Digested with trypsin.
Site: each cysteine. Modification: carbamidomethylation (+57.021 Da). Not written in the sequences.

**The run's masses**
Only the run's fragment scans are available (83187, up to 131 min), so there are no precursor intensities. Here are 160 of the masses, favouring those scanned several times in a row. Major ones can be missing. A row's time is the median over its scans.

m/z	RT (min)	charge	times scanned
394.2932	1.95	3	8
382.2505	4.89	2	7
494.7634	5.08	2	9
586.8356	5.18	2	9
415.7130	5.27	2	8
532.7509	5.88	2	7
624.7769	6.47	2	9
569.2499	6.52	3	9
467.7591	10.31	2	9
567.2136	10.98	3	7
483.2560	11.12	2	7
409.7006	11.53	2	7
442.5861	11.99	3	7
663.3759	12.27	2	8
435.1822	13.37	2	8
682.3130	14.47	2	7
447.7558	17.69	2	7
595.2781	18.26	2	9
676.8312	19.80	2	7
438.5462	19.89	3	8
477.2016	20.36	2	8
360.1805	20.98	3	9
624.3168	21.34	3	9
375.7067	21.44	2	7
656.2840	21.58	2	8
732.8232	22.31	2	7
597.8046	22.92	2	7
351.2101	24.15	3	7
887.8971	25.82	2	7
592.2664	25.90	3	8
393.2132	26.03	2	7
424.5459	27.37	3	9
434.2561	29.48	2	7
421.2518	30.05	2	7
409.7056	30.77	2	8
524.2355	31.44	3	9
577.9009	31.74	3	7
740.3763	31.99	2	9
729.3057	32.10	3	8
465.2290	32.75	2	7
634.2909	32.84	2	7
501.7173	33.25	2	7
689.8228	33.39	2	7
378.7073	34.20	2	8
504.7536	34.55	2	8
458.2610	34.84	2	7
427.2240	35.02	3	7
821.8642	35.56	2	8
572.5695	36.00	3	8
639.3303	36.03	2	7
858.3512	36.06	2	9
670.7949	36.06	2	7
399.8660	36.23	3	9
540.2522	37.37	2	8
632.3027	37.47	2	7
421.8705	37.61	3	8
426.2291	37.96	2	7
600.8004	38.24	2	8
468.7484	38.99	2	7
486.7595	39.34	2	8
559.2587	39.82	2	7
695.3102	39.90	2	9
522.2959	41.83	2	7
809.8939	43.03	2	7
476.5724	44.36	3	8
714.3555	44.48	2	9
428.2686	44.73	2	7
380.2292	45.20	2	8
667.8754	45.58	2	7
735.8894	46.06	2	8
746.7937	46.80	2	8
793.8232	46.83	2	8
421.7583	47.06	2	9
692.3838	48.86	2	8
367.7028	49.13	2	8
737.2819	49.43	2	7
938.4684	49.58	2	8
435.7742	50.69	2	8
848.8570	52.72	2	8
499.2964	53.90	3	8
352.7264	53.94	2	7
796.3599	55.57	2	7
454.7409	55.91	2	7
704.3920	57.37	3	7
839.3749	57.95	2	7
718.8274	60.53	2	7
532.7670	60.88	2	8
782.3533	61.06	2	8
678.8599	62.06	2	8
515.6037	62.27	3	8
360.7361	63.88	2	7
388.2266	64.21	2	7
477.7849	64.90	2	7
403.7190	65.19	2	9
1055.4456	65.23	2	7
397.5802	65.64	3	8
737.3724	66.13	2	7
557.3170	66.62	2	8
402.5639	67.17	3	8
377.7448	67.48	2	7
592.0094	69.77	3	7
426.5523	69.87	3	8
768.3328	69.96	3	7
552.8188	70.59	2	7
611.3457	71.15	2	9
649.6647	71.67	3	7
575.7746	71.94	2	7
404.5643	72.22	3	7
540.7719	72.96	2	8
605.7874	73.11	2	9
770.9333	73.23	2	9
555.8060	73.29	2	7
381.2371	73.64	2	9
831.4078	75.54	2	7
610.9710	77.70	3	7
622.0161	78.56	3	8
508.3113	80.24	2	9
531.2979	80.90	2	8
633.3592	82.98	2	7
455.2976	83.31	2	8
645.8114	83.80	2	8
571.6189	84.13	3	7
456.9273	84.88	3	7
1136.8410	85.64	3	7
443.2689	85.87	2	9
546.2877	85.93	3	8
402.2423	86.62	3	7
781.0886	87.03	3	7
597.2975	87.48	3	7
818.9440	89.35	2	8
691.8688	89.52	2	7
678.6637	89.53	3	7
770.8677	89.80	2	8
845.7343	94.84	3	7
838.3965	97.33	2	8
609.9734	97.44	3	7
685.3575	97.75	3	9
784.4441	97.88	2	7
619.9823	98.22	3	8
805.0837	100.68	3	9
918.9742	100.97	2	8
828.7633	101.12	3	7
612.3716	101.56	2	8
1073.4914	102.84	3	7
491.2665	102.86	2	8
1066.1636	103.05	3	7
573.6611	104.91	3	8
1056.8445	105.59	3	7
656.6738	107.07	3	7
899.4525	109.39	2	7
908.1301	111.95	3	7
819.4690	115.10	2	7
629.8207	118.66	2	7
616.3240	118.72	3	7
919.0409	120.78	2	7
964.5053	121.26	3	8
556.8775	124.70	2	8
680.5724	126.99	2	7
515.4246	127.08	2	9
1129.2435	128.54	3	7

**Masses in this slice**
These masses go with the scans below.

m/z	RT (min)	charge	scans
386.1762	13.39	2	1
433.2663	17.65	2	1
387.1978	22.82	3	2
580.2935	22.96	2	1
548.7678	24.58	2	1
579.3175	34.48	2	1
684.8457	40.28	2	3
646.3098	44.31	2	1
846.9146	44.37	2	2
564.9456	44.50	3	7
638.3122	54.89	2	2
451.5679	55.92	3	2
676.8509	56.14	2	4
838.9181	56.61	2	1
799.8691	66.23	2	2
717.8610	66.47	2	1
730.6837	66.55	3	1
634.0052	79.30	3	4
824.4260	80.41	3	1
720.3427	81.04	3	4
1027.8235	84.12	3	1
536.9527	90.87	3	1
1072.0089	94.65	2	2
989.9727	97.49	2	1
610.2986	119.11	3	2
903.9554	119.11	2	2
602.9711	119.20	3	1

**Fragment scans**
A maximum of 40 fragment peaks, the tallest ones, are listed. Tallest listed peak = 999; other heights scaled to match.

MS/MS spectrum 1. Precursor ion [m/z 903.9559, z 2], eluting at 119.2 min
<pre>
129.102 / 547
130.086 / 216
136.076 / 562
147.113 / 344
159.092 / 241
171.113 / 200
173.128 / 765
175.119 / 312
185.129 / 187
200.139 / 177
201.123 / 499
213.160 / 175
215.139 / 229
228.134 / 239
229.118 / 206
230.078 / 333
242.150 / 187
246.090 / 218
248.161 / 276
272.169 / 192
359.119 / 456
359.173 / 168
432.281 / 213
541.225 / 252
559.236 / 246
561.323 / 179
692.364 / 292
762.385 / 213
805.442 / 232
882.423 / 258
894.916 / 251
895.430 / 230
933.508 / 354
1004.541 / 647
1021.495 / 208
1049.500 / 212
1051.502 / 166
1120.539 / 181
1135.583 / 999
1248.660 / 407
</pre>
Candidates, best first:
* SINDEIMAQIMEAITK (0.99)
Assignments: 147.113 y1, 248.161 y2, 432.281 y4, 561.323 y5, 692.364 y6, 805.442 y7, 933.508 y8, 1004.541 y9, 1135.583 y10, 1248.660 y11, 201.123 b2, 559.236 b5, 129.102 y1-H2O, 130.086 y1-NH3, 541.225 b5-H2O, 173.128 a2, 895.430 precursor-NH3(2+), 185.129 int(AI), 200.139 int(IN-CO), 215.139 int(IT), 228.134 int(IN), 230.078 int(ND), 242.150 int(QI), 359.119 int(NDE)

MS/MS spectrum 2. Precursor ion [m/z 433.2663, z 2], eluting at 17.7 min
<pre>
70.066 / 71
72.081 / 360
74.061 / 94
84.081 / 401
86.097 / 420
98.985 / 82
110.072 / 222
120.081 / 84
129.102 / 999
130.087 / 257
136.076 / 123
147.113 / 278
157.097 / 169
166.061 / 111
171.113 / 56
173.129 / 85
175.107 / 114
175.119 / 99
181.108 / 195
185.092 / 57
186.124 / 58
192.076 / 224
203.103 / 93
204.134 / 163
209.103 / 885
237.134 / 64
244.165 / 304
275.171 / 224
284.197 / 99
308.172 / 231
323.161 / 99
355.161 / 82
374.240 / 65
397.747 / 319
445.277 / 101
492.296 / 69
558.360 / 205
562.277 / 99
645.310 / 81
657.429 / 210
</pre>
Candidates, best first:
* AHVIAVAGK (0.99)
Assignments: 147.113 y1, 204.134 y2, 275.171 y3, 374.240 y4, 445.277 y5, 558.360 y6, 657.429 y7, 397.747 y8(2+), 209.103 b2, 308.172 b3, 492.296 b5, 129.102 y1-H2O, 130.087 y1-NH3, 186.124 y2-H2O, 181.108 a2, 171.113 int(AV), 237.134 int(HV), 284.197 int(VIA), 72.081 Imm-V, 84.081 Imm-K-NH3, 86.097 Imm-L/I, 110.072 Imm-H

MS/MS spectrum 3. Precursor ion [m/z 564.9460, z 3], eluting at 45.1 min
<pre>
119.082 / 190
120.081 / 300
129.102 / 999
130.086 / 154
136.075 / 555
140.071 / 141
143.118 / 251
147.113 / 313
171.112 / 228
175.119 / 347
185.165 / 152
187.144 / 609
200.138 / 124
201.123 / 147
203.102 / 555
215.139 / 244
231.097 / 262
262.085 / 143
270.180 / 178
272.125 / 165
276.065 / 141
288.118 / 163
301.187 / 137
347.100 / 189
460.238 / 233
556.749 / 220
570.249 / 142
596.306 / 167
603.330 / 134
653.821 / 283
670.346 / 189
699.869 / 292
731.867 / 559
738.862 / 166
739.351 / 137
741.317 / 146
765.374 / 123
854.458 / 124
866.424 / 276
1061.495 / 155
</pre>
Candidates, best first:
* TEGVDLSNDKM[Oxidation]ALQR (0.90)
Assignments: 175.119 y1, 596.306 y10(2+), 653.821 y11(2+), 731.867 y13(2+), 231.097 b2, 288.118 b3, 1061.495 y9-NH3, 699.869 y13-CH4SO(2+), 203.102 a2, 272.125 int(GVD)

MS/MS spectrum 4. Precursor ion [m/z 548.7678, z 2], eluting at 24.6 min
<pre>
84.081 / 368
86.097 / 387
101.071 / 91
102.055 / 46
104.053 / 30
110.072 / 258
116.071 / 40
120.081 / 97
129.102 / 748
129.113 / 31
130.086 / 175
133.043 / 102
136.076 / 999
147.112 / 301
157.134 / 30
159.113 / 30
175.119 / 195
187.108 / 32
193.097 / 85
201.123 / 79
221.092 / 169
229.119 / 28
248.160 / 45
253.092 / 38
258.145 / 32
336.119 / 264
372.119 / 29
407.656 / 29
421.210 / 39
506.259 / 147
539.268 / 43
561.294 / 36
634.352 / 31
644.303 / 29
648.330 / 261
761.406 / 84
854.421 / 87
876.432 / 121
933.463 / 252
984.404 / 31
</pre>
Candidates, best first:
* YGDLSNQATK (0.99)
Assignments: 147.112 y1, 248.160 y2, 561.294 y5, 648.330 y6, 761.406 y7, 876.432 y8, 933.463 y9, 221.092 b2, 336.119 b3, 129.102 y1-H2O, 130.086 y1-NH3, 193.097 a2, 201.123 int(LS), 229.119 int(DL), 84.081 Imm-K-NH3, 86.097 Imm-L/I, 101.071 Imm-Q, 136.076 Imm-Y

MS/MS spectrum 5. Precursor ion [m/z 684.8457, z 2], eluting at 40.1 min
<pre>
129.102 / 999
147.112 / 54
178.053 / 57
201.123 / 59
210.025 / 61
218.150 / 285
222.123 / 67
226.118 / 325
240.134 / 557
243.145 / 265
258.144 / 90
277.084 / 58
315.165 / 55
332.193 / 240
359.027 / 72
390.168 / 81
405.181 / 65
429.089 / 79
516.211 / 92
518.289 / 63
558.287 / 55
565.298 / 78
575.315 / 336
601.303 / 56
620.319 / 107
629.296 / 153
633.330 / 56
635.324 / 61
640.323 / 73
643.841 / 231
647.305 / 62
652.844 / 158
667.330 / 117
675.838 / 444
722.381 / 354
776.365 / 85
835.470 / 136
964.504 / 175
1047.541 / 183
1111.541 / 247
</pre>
Candidates, best first:
* EKM[Oxidation]ELFGSVNKA (0.99)
Assignments: 218.150 y2, 332.193 y3, 518.289 y5, 575.315 y6, 722.381 y7, 835.470 y8, 964.504 y9, 1111.541 y10, 620.319 y11(2+), 258.144 b2, 405.181 b3, 647.305 b5, 640.323 b11(2+), 201.123 y2-NH3, 315.165 y3-NH3, 558.287 y6-NH3, 1047.541 y10-CH4SO, 240.134 b2-H2O, 516.211 b4-H2O, 629.296 b5-H2O, 776.365 b6-H2O, 652.844 precursor-CH4SO(2+), 675.838 precursor-H2O(2+), 243.145 int(NK), 277.084 int(M[Oxidation]E), 390.168 int(M[Oxidation]EL)

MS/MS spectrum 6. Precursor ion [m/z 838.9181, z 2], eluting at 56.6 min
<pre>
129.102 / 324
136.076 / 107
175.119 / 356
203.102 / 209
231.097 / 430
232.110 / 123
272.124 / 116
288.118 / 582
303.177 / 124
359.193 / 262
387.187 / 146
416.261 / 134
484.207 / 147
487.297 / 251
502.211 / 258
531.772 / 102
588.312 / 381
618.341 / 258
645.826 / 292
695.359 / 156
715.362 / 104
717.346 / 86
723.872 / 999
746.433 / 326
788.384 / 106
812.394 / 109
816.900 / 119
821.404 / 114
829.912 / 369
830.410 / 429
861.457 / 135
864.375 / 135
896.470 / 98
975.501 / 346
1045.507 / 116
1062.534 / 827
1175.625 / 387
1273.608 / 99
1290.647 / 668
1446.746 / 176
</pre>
Relative to scan 3, this peptide measures about 15.99 Da lighter. The peaks in common include that scan's b2, b3 and y1. Shifted by that mass, divided by the ion's charge: scan 3's y10(2+) to 588.312, y11(2+) to 645.826, y13(2+) to 723.872.
Candidates, best first:
* TEGVDLSNDKMALQR (0.99)
Assignments: 175.119 y1, 303.177 y2, 416.261 y3, 487.297 y4, 618.341 y5, 746.433 y6, 861.457 y7, 975.501 y8, 1062.534 y9, 531.772 y9(2+), 1175.625 y10, 588.312 y10(2+), 1290.647 y11, 645.826 y11(2+), 695.359 y12(2+), 1446.746 y13, 723.872 y13(2+), 788.384 y14(2+), 231.097 b2, 288.118 b3, 387.187 b4, 502.211 b5, 1045.507 y9-NH3, 1273.608 y11-NH3, 715.362 y13-NH3(2+), 484.207 b5-H2O, 203.102 a2, 359.193 a4, 829.912 precursor-H2O(2+), 830.410 precursor-NH3(2+), 272.124 int(GVD)

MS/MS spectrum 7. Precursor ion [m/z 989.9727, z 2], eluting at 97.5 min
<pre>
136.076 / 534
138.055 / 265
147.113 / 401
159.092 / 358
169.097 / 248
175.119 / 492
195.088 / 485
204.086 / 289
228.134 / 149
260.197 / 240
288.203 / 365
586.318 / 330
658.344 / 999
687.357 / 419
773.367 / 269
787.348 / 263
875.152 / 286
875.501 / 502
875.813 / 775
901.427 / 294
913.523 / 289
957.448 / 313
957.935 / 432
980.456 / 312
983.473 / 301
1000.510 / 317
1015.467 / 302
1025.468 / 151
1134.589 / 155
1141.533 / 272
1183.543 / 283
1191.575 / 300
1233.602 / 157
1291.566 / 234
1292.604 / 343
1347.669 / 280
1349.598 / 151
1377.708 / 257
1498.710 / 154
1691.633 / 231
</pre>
Candidates, best first:
* HGWSYGVFEIDTPENVK isolated at M+1 (0.90)
Assignments: 147.113 y1, 586.318 y5, 687.357 y6, 1191.575 y10, 1347.669 y12, 195.088 b2, 787.348 b7, 1291.566 b11, 980.456 precursor-H2O(2+), 136.076 Imm-Y, 159.092 Imm-W

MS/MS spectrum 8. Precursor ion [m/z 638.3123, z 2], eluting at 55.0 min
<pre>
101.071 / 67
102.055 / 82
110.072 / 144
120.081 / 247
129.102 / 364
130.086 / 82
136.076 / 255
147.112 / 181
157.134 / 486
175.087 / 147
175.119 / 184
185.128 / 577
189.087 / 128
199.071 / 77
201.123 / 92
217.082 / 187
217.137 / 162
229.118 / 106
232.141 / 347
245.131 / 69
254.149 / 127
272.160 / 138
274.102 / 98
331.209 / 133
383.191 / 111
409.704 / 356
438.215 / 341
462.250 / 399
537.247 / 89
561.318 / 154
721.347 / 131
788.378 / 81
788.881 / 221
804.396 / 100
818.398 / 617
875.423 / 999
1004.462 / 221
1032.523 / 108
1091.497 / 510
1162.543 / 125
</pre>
Candidates, best first:
* LASEGPCVMVGR (0.99)
Assignments: 175.119 y1, 232.141 y2, 331.209 y3, 462.250 y4, 561.318 y5, 721.347 y6, 818.398 y7, 409.704 y7(2+), 875.423 y8, 438.215 y8(2+), 1004.462 y9, 1091.497 y10, 1162.543 y11, 185.128 b2, 272.160 b3, 537.247 y10-H2O(2+), 254.149 b3-H2O, 383.191 b4-H2O, 157.134 a2, 189.087 int(SE-CO), 199.071 int(SE-H2O), 217.082 int(SE), 274.102 int(SEG), 102.055 Imm-E

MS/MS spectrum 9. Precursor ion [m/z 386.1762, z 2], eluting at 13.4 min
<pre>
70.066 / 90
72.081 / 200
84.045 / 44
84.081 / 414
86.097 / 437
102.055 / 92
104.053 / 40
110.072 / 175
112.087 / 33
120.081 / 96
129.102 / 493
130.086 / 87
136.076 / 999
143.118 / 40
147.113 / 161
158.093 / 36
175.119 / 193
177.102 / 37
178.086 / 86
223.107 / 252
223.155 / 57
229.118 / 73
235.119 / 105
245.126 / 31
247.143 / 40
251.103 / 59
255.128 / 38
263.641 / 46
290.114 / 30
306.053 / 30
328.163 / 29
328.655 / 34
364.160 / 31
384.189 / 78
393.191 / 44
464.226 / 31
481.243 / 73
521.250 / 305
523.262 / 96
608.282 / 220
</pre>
Candidates, best first:
* YSGAMSR (0.99)
Assignments: 175.119 y1, 393.191 y3, 464.226 y4, 521.250 y5, 608.282 y6, 251.103 b2, 158.093 y1-NH3, 245.126 y2-NH3, 290.114 b3-H2O, 223.107 a2, 104.053 Imm-M, 112.087 Imm-R-NH3, 136.076 Imm-Y

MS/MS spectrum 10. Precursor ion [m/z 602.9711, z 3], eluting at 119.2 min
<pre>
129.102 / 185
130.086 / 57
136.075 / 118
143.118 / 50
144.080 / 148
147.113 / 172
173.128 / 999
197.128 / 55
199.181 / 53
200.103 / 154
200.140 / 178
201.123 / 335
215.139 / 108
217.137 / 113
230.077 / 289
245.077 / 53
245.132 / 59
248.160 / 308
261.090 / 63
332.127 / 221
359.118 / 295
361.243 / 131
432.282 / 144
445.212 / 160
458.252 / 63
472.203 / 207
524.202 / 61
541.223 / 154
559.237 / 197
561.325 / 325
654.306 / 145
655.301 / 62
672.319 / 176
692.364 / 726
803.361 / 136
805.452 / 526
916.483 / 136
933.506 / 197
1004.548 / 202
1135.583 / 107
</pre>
The same neutral mass as scan 1, in a different charge state and at about the same time. Shared peaks include that scan's y2, y4, y5, y6, y7, y8, y9 and y10.
Candidates, best first:
* SINDEIMAQIMEAITK (0.99)
Assignments: 147.113 y1, 248.160 y2, 361.243 y3, 432.282 y4, 561.325 y5, 692.364 y6, 805.452 y7, 933.506 y8, 1004.548 y9, 1135.583 y10, 201.123 b2, 559.237 b5, 672.319 b6, 803.361 b7, 129.102 y1-H2O, 130.086 y1-NH3, 916.483 y8-NH3, 458.252 y8-H2O(2+), 541.223 b5-H2O, 654.306 b6-H2O, 173.128 a2, 197.128 int(IT-H2O), 200.103 int(AQ), 215.139 int(IT), 217.137 int(IM-CO), 230.077 int(ND), 245.077 int(DE), 245.132 int(IM), 261.090 int(ME), 332.127 int(MEA), 359.118 int(NDE), 445.212 int(EIMA), 472.203 int(INDE)

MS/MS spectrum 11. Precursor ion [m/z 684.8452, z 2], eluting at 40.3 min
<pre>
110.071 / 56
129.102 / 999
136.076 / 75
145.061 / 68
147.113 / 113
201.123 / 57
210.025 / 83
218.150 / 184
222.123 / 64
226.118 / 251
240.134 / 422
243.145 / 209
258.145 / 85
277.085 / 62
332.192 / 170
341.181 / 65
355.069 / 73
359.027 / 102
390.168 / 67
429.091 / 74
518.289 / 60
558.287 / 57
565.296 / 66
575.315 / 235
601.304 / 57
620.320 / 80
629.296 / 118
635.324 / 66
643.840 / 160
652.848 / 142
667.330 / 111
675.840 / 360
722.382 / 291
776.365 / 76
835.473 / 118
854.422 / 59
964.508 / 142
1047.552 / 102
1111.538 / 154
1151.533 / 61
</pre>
The same precursor as scan 5 and at about the same time. The peaks in common include that scan's y3, y5, y6, y7, y8, y9, y10 and y11(2+).
Candidates, best first:
* EKM[Oxidation]ELFGSVNKA (0.99)
Assignments: 218.150 y2, 332.192 y3, 518.289 y5, 575.315 y6, 722.382 y7, 835.473 y8, 964.508 y9, 1111.538 y10, 620.320 y11(2+), 258.145 b2, 1151.533 b10, 201.123 y2-NH3, 558.287 y6-NH3, 1047.552 y10-CH4SO, 240.134 b2-H2O, 341.181 b3-CH4SO, 629.296 b5-H2O, 776.365 b6-H2O, 652.848 precursor-CH4SO(2+), 675.840 precursor-H2O(2+), 145.061 int(GS), 243.145 int(NK), 277.085 int(M[Oxidation]E), 390.168 int(M[Oxidation]EL)

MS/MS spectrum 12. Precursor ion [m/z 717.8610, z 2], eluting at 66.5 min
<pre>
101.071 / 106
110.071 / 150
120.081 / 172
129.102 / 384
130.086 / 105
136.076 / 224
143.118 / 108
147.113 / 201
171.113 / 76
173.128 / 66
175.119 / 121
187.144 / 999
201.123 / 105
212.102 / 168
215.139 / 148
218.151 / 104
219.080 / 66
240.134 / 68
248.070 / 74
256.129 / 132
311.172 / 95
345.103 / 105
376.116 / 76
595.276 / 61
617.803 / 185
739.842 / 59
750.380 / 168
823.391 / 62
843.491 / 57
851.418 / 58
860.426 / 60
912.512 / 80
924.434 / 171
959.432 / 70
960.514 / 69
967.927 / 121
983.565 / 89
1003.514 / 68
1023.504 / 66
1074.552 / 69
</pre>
Candidates, best first:
* LSPNVTDITEM[Oxidation]AK (0.99)
Assignments: 147.113 y1, 218.151 y2, 595.276 y5, 823.391 y7, 924.434 y8, 1023.504 y9, 617.803 y11(2+), 201.123 b2, 129.102 y1-H2O, 130.086 y1-NH3, 173.128 a2, 311.172 int(PNV)

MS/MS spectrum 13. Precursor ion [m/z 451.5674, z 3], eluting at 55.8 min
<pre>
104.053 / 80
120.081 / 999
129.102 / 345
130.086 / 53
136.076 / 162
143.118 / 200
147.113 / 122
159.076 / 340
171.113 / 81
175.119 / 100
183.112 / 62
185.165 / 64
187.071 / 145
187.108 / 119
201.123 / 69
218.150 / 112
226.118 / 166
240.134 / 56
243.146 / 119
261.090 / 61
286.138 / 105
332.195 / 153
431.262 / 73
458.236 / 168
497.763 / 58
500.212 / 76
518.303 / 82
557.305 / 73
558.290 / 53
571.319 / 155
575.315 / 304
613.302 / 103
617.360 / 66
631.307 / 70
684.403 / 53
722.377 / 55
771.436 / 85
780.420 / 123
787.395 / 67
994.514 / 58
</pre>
Against scan 11, the neutral mass is about 16.00 Da lighter. Recurring here: that scan's y2, y3, y6 and y7.
Candidates, best first:
* EKMELFGSVNKA (0.99)
Assignments: 218.150 y2, 332.195 y3, 431.262 y4, 518.303 y5, 575.315 y6, 722.377 y7, 631.307 b5, 201.123 y2-NH3, 557.305 y6-H2O, 558.290 y6-NH3, 240.134 b2-H2O, 500.212 b4-H2O, 613.302 b5-H2O, 187.108 int(SV), 243.146 int(NK), 261.090 int(ME), 104.053 Imm-M, 120.081 Imm-F

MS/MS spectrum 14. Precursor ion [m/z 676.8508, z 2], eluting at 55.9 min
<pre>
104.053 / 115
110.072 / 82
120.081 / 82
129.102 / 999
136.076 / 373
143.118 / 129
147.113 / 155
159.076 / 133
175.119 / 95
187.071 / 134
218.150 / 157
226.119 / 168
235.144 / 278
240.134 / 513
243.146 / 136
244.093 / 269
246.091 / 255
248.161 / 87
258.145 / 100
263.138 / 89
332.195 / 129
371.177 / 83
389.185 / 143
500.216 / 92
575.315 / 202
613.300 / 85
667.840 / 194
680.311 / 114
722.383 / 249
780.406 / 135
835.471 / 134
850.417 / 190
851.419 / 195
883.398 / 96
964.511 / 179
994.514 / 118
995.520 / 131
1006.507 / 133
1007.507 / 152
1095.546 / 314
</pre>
Same neutral mass as scan 13, at another charge and at about the same time. Recurring here: that scan's y2, y3, y6 and y7.
Candidates, best first:
* EKMELFGSVNKA (0.99)
Assignments: 218.150 y2, 332.195 y3, 575.315 y6, 722.383 y7, 835.471 y8, 964.511 y9, 1095.546 y10, 258.145 b2, 389.185 b3, 240.134 b2-H2O, 371.177 b3-H2O, 500.216 b4-H2O, 613.300 b5-H2O, 667.840 precursor-H2O(2+), 104.053 Imm-M, 120.081 Imm-F

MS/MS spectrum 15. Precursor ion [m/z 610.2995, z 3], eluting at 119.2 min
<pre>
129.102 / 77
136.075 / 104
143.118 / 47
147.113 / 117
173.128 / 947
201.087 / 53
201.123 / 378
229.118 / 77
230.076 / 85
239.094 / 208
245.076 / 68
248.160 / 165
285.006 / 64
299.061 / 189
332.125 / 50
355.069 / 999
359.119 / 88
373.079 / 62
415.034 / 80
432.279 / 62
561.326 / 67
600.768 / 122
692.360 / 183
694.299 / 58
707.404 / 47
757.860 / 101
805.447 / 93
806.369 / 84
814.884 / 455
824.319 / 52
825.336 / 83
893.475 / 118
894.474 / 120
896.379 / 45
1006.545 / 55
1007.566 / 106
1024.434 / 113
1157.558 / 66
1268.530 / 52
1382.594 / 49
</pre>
Relative to scan 1, this peptide measures about 21.98 Da heavier. Recurring here: scan 1's b2, y1, y2, y4, y5, y6 and y7.
Candidates, best first:
* SINDEIMAQIMEAITK, carrying a sodium ion in place of a proton (+21.982 Da) at an undetermined site (0.90)
Assignments: 147.113 y1, 248.160 y2, 432.279 y4, 561.326 y5, 692.360 y6, 805.447 y7, 757.860 y13(2+), 814.884 y14(2+), 201.123 b2, 694.299 b6, 825.336 b7, 896.379 b8, 1024.434 b9, 129.102 y1-H2O, 806.369 y14-NH3(2+), 173.128 a2, 201.087 int(EA), 230.076 int(ND), 332.125 int(MEA)

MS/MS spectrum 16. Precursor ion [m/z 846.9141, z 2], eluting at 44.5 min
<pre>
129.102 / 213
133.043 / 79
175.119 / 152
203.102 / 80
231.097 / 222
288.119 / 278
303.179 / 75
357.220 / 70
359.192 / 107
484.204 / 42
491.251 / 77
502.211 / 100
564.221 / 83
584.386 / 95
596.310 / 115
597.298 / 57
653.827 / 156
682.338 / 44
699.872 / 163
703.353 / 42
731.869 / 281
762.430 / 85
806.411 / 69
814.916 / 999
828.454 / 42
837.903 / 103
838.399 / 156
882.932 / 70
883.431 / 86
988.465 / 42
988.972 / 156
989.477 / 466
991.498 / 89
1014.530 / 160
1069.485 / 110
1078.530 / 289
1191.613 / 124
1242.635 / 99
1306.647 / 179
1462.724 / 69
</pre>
The same neutral mass as scan 3, at another charge. Shared peaks include scan 3's b2, b3, y1, y10(2+), y11(2+) and y13(2+).
Candidates, best first:
* TEGVDLSNDKM[Oxidation]ALQR (0.99)
Assignments: 175.119 y1, 303.179 y2, 762.430 y6, 991.498 y8, 1078.530 y9, 1191.613 y10, 596.310 y10(2+), 1306.647 y11, 653.827 y11(2+), 703.353 y12(2+), 1462.724 y13, 731.869 y13(2+), 231.097 b2, 288.119 b3, 502.211 b5, 1014.530 y9-CH4SO, 1242.635 y11-CH4SO, 699.872 y13-CH4SO(2+), 484.204 b5-H2O, 203.102 a2, 814.916 precursor-CH4SO(2+), 837.903 precursor-H2O(2+), 838.399 precursor-NH3(2+)

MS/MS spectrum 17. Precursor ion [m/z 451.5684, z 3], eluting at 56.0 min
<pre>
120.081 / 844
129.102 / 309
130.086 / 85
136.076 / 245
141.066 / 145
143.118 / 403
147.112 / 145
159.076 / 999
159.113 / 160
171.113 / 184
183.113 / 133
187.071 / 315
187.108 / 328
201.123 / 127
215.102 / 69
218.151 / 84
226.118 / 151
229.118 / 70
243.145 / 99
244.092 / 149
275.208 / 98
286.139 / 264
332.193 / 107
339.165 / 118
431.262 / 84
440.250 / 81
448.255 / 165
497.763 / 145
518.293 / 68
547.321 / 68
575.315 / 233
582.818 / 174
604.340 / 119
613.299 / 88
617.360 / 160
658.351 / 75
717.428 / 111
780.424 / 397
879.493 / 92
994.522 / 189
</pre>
Same precursor as scan 13 and at about the same time. The peaks in common include scan 13's y2, y3, y4, y5 and y6.
Candidates, best first:
* EKMELFGSVNKA (0.90)
Assignments: 218.151 y2, 332.193 y3, 431.262 y4, 518.293 y5, 575.315 y6, 201.123 y2-NH3, 613.299 b5-H2O, 120.081 Imm-F

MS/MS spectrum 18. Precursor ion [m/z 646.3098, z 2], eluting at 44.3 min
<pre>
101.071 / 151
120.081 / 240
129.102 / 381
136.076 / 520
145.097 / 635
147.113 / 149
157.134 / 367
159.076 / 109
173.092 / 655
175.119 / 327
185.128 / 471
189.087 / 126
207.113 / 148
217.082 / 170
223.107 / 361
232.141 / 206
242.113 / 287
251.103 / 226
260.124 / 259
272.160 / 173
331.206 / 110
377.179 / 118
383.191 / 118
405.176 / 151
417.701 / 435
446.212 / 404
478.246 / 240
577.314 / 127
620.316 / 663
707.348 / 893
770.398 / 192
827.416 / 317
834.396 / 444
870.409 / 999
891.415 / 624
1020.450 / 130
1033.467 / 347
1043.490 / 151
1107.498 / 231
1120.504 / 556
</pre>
Against scan 8, this peptide measures about 15.99 Da heavier. Recurring here: scan 8's b2, b3, y1, y2 and y3. Moved by the same mass, divided by the ion's charge: that scan's y4 to 478.246, y5 to 577.314, y7 to 834.396, y7(2+) to 417.701, y8 to 891.415.
Candidates, best first:
* LASEGPCVM[Oxidation]VGR (0.99)
Assignments: 175.119 y1, 232.141 y2, 331.206 y3, 478.246 y4, 577.314 y5, 834.396 y7, 417.701 y7(2+), 891.415 y8, 446.212 y8(2+), 1020.450 y9, 1107.498 y10, 185.128 b2, 272.160 b3, 770.398 y7-CH4SO, 827.416 y8-CH4SO, 1043.490 y10-CH4SO, 383.191 b4-H2O, 157.134 a2
Probably mixed in: TASYYSPYGQR, 2+, precursor 646.80. Ions: 173.092 b2, 260.124 b3, 620.316 y5, 707.348 y6, 870.409 y7, 1033.467 y8, 1120.504 y9

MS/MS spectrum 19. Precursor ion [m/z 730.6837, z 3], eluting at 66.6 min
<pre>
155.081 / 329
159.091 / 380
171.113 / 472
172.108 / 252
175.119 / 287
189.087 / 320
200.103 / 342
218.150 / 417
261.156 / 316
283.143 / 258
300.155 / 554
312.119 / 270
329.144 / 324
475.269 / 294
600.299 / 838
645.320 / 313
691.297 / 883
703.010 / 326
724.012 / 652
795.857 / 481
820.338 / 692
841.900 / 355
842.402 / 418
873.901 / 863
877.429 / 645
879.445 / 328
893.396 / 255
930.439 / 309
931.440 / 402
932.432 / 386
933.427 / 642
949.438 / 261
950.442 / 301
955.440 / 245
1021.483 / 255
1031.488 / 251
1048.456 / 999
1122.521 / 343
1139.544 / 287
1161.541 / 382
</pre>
Candidates, best first:
* QAELGVTM[Oxidation]SAYKDTSDAWAK isolated at M+2 (0.90)
Assignments: 218.150 y2, 475.269 y4, 893.396 y8, 1021.483 y9, 795.857 y14(2+), 873.901 y16(2+), 930.439 y17(2+), 200.103 b2, 329.144 b3, 933.427 b9, 841.900 y16-CH4SO(2+), 312.119 b3-NH3, 172.108 a2, 724.012 precursor-H2O(3+), 300.155 int(ELG), 159.091 Imm-W, 842.402 y16-CH4SO(2+)+i

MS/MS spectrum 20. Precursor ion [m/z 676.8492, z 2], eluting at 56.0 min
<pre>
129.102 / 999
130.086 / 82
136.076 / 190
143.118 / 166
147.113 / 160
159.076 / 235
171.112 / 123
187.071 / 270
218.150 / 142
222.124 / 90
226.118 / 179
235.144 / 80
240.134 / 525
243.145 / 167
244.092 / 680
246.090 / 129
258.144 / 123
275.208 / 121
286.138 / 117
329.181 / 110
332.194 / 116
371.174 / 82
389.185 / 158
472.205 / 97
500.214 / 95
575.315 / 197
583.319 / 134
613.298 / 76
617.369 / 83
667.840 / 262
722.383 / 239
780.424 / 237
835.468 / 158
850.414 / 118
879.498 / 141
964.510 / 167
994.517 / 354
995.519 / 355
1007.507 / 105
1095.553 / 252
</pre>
Same neutral mass as scan 17, at another charge and at about the same time. Recurring here: scan 17's y2, y3 and y6.
Candidates, best first:
* EKMELFGSVNKA (0.99)
Assignments: 218.150 y2, 332.194 y3, 575.315 y6, 722.383 y7, 835.468 y8, 964.510 y9, 1095.553 y10, 258.144 b2, 389.185 b3, 240.134 b2-H2O, 371.174 b3-H2O, 500.214 b4-H2O, 613.298 b5-H2O, 667.840 precursor-H2O(2+)

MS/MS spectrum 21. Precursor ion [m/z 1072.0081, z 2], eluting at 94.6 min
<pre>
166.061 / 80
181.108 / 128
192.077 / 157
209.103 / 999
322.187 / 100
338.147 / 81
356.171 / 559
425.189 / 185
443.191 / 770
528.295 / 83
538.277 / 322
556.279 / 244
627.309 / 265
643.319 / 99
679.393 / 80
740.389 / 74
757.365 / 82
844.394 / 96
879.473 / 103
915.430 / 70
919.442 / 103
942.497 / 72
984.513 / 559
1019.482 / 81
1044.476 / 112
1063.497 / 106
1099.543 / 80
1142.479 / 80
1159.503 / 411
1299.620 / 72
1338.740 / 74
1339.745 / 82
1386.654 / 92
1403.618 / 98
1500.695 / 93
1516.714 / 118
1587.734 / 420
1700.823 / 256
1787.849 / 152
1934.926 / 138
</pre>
Candidates, best first:
* AHFSISNSAEDPFIAIHAES (0.99)
Assignments: 443.191 y4, 627.309 y6, 740.389 y7, 984.513 y9, 1099.543 y10, 1299.620 y12, 1386.654 y13, 1500.695 y14, 1787.849 y17, 1934.926 y18, 209.103 b2, 356.171 b3, 556.279 b5, 643.319 b6, 757.365 b7, 844.394 b8, 915.430 b9, 1044.476 b10, 1159.503 b11, 1403.618 b13, 1516.714 b14, 1587.734 b15, 1700.823 b16, 919.442 b17(2+), 1019.482 b19(2+), 425.189 b4-H2O, 538.277 b5-H2O, 1142.479 b11-NH3, 181.108 a2, 528.295 a5, 1063.497 precursor-NH3(2+), 322.187 int(AIH), 338.147 int(HAE), 679.393 int(PFIAIH)

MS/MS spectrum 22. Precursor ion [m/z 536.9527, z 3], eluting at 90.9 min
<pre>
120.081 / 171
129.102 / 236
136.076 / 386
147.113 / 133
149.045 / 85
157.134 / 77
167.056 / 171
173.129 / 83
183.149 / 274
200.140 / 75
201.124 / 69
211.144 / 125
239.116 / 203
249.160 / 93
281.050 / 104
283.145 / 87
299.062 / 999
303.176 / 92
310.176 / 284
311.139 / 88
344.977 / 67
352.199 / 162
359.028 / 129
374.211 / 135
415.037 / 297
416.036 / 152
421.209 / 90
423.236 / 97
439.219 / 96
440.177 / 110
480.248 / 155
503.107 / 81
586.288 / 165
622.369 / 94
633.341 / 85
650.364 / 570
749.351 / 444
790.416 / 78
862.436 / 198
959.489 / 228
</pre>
Candidates, best first:
* THLANLPLYYEFK (0.99)
Assignments: 147.113 y1, 586.288 y4, 749.351 y5, 862.436 y6, 959.489 y7, 480.248 y7(2+), 239.116 b2, 352.199 b3, 423.236 b4, 650.364 b6, 374.211 b7(2+), 129.102 y1-H2O, 633.341 b6-NH3, 622.369 a6, 183.149 int(LP-CO), 211.144 int(LP), 120.081 Imm-F, 136.076 Imm-Y

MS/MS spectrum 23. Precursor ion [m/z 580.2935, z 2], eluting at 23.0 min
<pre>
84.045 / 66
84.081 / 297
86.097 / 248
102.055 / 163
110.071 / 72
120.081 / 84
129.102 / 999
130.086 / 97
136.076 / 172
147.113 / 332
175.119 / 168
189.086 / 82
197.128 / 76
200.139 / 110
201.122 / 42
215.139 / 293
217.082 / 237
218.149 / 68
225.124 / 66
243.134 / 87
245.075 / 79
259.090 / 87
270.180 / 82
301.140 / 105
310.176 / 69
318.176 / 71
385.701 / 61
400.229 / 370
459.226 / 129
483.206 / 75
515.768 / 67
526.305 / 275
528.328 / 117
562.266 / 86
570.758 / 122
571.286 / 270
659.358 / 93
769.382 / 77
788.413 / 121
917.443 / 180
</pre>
Candidates, best first:
* EIEEMKPAGR (0.99)
Assignments: 175.119 y1, 400.229 y4, 528.328 y5, 659.358 y6, 788.413 y7, 917.443 y8, 459.226 y8(2+), 515.768 y9(2+), 243.134 b2, 385.701 y7-H2O(2+), 225.124 b2-H2O, 483.206 b4-H2O, 102.055 a1, 215.139 a2, 571.286 precursor-H2O(2+), 84.045 Imm-E-H2O, 84.081 Imm-K-NH3, 86.097 Imm-L/I

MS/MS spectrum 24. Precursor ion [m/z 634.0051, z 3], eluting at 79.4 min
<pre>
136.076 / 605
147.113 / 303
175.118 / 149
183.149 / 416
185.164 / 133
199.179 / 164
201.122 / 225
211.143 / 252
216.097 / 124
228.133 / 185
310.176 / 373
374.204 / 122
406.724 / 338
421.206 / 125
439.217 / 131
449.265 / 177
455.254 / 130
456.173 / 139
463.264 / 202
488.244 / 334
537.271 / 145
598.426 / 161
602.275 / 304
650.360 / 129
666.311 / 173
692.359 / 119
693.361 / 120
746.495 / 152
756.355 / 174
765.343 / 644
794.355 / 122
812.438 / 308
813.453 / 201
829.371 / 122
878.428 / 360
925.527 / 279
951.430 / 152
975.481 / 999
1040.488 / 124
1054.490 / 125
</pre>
Candidates, best first:
* FKTHLANLPIYYEYK (0.99)
Assignments: 147.113 y1, 310.176 y2, 439.217 y3, 602.275 y4, 765.343 y5, 878.428 y6, 975.481 y7, 488.244 y7(2+), 812.438 b7, 406.724 b7(2+), 925.527 b8, 463.264 b8(2+), 421.206 y3-H2O, 183.149 int(LP-CO), 211.143 int(LP), 228.133 int(NL), 374.204 int(PIY), 456.173 int(YYE), 537.271 int(PIYY), 666.311 int(PIYYE), 829.371 int(PIYYEY), 136.076 Imm-Y

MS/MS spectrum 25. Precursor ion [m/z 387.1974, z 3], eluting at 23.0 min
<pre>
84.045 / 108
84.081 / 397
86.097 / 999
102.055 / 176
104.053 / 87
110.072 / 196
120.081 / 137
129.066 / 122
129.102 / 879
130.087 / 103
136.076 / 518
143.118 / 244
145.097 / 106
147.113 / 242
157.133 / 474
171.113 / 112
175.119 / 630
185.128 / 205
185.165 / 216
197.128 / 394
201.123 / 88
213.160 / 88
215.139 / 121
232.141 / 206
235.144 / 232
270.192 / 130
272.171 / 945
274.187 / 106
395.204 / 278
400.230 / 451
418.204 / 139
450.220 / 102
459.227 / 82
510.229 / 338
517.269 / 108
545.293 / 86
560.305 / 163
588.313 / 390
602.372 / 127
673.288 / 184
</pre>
Same neutral mass as scan 23, at another charge and at about the same time. The peaks in common include scan 23's y1, y4 and y8(2+).
Candidates, best first:
* EIEEMKPAGR (0.90)
Assignments: 175.119 y1, 232.141 y2, 400.230 y4, 459.227 y8(2+), 450.220 y8-H2O(2+), 102.055 a1, 215.139 a2, 84.045 Imm-E-H2O, 84.081 Imm-K-NH3, 86.097 Imm-L/I, 104.053 Imm-M

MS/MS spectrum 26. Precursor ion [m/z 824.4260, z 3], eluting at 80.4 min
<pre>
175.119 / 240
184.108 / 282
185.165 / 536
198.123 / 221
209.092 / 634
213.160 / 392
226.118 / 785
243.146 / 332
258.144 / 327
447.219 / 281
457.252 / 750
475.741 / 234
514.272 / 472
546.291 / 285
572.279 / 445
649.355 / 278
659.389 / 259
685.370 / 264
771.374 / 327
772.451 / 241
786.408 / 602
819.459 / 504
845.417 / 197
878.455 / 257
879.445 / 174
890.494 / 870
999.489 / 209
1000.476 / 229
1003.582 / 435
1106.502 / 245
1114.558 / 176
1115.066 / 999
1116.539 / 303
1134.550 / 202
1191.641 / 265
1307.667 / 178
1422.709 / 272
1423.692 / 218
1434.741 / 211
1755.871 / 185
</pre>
Candidates, best first:
* NKPQFTPHVDTGDYVIIVNADK (0.90)
Assignments: 447.219 y4, 546.291 y5, 772.451 y7, 1307.667 y12, 1422.709 y13, 1755.871 y16, 878.455 y16(2+), 1115.066 y20(2+), 243.146 b2, 475.741 b8(2+), 226.118 b2-NH3
Probably mixed in: SGIMCTIHAYTGDQM[Oxidation]TLDGPQR, 3+, precursor 823.37. Ions: 175.119 y1, 258.144 b3, 457.252 y4, 572.279 y5, 786.408 y7

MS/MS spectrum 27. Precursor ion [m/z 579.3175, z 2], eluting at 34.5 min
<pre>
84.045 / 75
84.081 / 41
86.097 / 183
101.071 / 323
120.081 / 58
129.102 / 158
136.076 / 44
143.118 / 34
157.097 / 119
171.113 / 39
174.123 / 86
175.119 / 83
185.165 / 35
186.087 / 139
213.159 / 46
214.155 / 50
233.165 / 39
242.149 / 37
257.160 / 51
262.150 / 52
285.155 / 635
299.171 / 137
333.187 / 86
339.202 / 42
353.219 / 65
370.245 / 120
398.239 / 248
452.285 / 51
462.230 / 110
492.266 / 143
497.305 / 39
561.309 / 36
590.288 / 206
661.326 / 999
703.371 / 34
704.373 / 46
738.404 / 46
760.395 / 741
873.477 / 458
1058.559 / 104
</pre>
Candidates, best first:
* VGQLVAQEASR (0.99)
Assignments: 175.119 y1, 262.150 y2, 333.187 y3, 462.230 y4, 590.288 y5, 661.326 y6, 760.395 y7, 873.477 y8, 1058.559 y10, 157.097 b2, 285.155 b3, 398.239 b4, 497.305 b5, 492.266 y9-H2O(2+), 129.102 a2, 257.160 a3, 370.245 a4, 143.118 int(VA-CO), 171.113 int(VA), 185.165 int(LV-CO), 186.087 int(GQ), 213.159 int(LV), 214.155 int(QL-CO), 242.149 int(QL), 299.171 int(GQL), 84.045 Imm-E-H2O, 86.097 Imm-L/I, 101.071 Imm-Q

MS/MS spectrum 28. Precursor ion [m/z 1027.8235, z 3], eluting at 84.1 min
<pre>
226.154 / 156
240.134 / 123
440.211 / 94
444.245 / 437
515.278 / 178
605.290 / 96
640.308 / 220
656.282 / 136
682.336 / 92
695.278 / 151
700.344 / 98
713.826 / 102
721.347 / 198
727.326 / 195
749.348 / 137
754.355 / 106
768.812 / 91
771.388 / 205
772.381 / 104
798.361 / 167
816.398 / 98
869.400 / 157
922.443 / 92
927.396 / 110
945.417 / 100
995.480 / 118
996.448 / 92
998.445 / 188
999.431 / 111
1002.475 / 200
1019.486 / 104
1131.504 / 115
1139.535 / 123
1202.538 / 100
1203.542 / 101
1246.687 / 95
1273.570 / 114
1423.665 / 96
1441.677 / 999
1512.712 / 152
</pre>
Candidates, best first:
* ELLTNEAPAEASAEAAAPAAAEGETAEAPKAE isolated at M+1 (0.90)
Assignments: 444.245 y4, 515.278 y5, 816.398 y8, 1002.475 y10, 1131.504 y11, 1202.538 y12, 1273.570 y13, 1441.677 y15, 721.347 y15(2+), 1512.712 y16, 700.344 b6, 771.388 b7, 1139.535 b11, 1423.665 y15-H2O, 998.445 y22-NH3(2+), 682.336 b6-H2O, 754.355 b7-NH3, 922.443 b9-NH3, 226.154 int(PK), 240.134 int(APA), 440.211 int(PAAAE), 1203.542 y12+i

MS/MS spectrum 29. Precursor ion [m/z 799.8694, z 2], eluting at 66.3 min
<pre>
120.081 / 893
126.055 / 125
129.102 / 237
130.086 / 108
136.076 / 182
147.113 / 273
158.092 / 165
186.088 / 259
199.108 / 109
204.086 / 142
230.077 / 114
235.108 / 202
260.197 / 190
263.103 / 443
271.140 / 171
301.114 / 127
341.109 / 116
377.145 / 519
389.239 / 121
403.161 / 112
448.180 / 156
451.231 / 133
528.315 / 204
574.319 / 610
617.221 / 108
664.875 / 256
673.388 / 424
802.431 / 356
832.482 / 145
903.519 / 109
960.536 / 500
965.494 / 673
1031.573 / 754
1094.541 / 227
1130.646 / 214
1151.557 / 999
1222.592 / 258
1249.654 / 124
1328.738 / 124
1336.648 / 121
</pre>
Candidates, best first:
* FDNAGEYEVGQEIK (0.99)
Assignments: 147.113 y1, 260.197 y2, 389.239 y3, 574.319 y5, 673.388 y6, 802.431 y7, 965.494 y8, 1094.541 y9, 1151.557 y10, 1222.592 y11, 1336.648 y12, 263.103 b2, 377.145 b3, 448.180 b4, 129.102 y1-H2O, 130.086 y1-NH3, 617.221 b6-NH3, 235.108 a2, 158.092 int(NA-CO), 186.088 int(NA), 230.077 int(DN), 301.114 int(DNA), 120.081 Imm-F, 136.076 Imm-Y

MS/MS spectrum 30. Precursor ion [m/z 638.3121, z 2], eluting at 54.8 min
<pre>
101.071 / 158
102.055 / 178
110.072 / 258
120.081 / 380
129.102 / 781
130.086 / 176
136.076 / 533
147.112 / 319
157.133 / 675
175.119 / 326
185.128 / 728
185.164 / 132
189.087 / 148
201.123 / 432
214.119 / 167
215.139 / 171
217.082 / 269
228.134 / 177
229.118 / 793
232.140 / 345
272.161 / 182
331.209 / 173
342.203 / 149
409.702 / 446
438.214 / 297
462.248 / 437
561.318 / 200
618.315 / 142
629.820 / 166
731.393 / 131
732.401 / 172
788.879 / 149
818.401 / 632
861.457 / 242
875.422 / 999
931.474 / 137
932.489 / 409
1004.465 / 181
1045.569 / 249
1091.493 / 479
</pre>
The same precursor as scan 8 and at about the same time. Recurring here: scan 8's y4, y5, y7, y7(2+), y8, y8(2+), y9 and y10.
Candidates, best first:
* LASEGPCVMVGR (0.99)
Assignments: 175.119 y1, 232.140 y2, 331.209 y3, 462.248 y4, 561.318 y5, 818.401 y7, 409.702 y7(2+), 875.422 y8, 438.214 y8(2+), 1004.465 y9, 1091.493 y10, 185.128 b2, 272.161 b3, 157.133 a2, 189.087 int(SE-CO), 217.082 int(SE), 102.055 Imm-E

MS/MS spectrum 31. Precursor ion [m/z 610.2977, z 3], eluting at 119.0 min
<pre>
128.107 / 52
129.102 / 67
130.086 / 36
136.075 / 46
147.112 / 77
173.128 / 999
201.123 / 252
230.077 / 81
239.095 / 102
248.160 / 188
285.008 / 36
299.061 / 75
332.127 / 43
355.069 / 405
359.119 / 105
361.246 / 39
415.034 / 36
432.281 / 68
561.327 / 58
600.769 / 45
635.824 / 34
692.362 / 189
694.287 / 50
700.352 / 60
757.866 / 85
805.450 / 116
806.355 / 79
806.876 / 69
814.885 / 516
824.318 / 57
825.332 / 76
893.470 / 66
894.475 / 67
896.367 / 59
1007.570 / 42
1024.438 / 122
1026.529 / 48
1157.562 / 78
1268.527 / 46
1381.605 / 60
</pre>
Candidates, best first: no peptide assigned

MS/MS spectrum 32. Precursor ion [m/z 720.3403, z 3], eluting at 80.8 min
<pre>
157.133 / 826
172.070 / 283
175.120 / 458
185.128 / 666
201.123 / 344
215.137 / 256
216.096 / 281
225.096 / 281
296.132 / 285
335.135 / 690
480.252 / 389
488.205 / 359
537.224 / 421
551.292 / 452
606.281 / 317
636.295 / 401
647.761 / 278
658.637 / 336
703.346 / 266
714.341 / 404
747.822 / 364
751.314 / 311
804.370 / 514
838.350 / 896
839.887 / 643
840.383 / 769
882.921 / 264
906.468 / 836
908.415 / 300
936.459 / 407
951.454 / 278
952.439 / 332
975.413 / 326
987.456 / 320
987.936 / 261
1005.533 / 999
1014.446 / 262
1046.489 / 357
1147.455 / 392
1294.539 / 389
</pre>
Candidates, best first: no peptide assigned

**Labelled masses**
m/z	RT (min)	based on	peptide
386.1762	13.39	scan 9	YSGAMSR
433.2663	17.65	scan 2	AHVIAVAGK
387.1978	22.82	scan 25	EIEEMKPAGR
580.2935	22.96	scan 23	EIEEMKPAGR
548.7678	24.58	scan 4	YGDLSNQATK
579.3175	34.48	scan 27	VGQLVAQEASR
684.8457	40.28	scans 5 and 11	EKM[Oxidation]ELFGSVNKA
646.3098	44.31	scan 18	LASEGPCVM[Oxidation]VGR
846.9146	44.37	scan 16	TEGVDLSNDKM[Oxidation]ALQR
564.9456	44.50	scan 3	TEGVDLSNDKM[Oxidation]ALQR
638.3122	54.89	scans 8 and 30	LASEGPCVMVGR
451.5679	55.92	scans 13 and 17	EKMELFGSVNKA
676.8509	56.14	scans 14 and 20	EKMELFGSVNKA
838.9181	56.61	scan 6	TEGVDLSNDKMALQR
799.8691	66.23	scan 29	FDNAGEYEVGQEIK
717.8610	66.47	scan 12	LSPNVTDITEM[Oxidation]AK
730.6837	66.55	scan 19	QAELGVTM[Oxidation]SAYKDTSDAWAK isolated at M+2
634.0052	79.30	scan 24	FKTHLANLPIYYEYK
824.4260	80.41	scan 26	NKPQFTPHVDTGDYVIIVNADK
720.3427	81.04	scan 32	unknown
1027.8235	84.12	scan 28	ELLTNEAPAEASAEAAAPAAAEGETAEAPKAE isolated at M+1
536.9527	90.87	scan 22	THLANLPLYYEFK
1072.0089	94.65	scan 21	AHFSISNSAEDPFIAIHAES
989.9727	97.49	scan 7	HGWSYGVFEIDTPENVK isolated at M+1
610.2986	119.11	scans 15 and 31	SINDEIMAQIMEAITK, carrying a sodium ion in place of a proton (+21.982 Da) at an undetermined site
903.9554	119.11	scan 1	SINDEIMAQIMEAITK
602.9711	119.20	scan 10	SINDEIMAQIMEAITK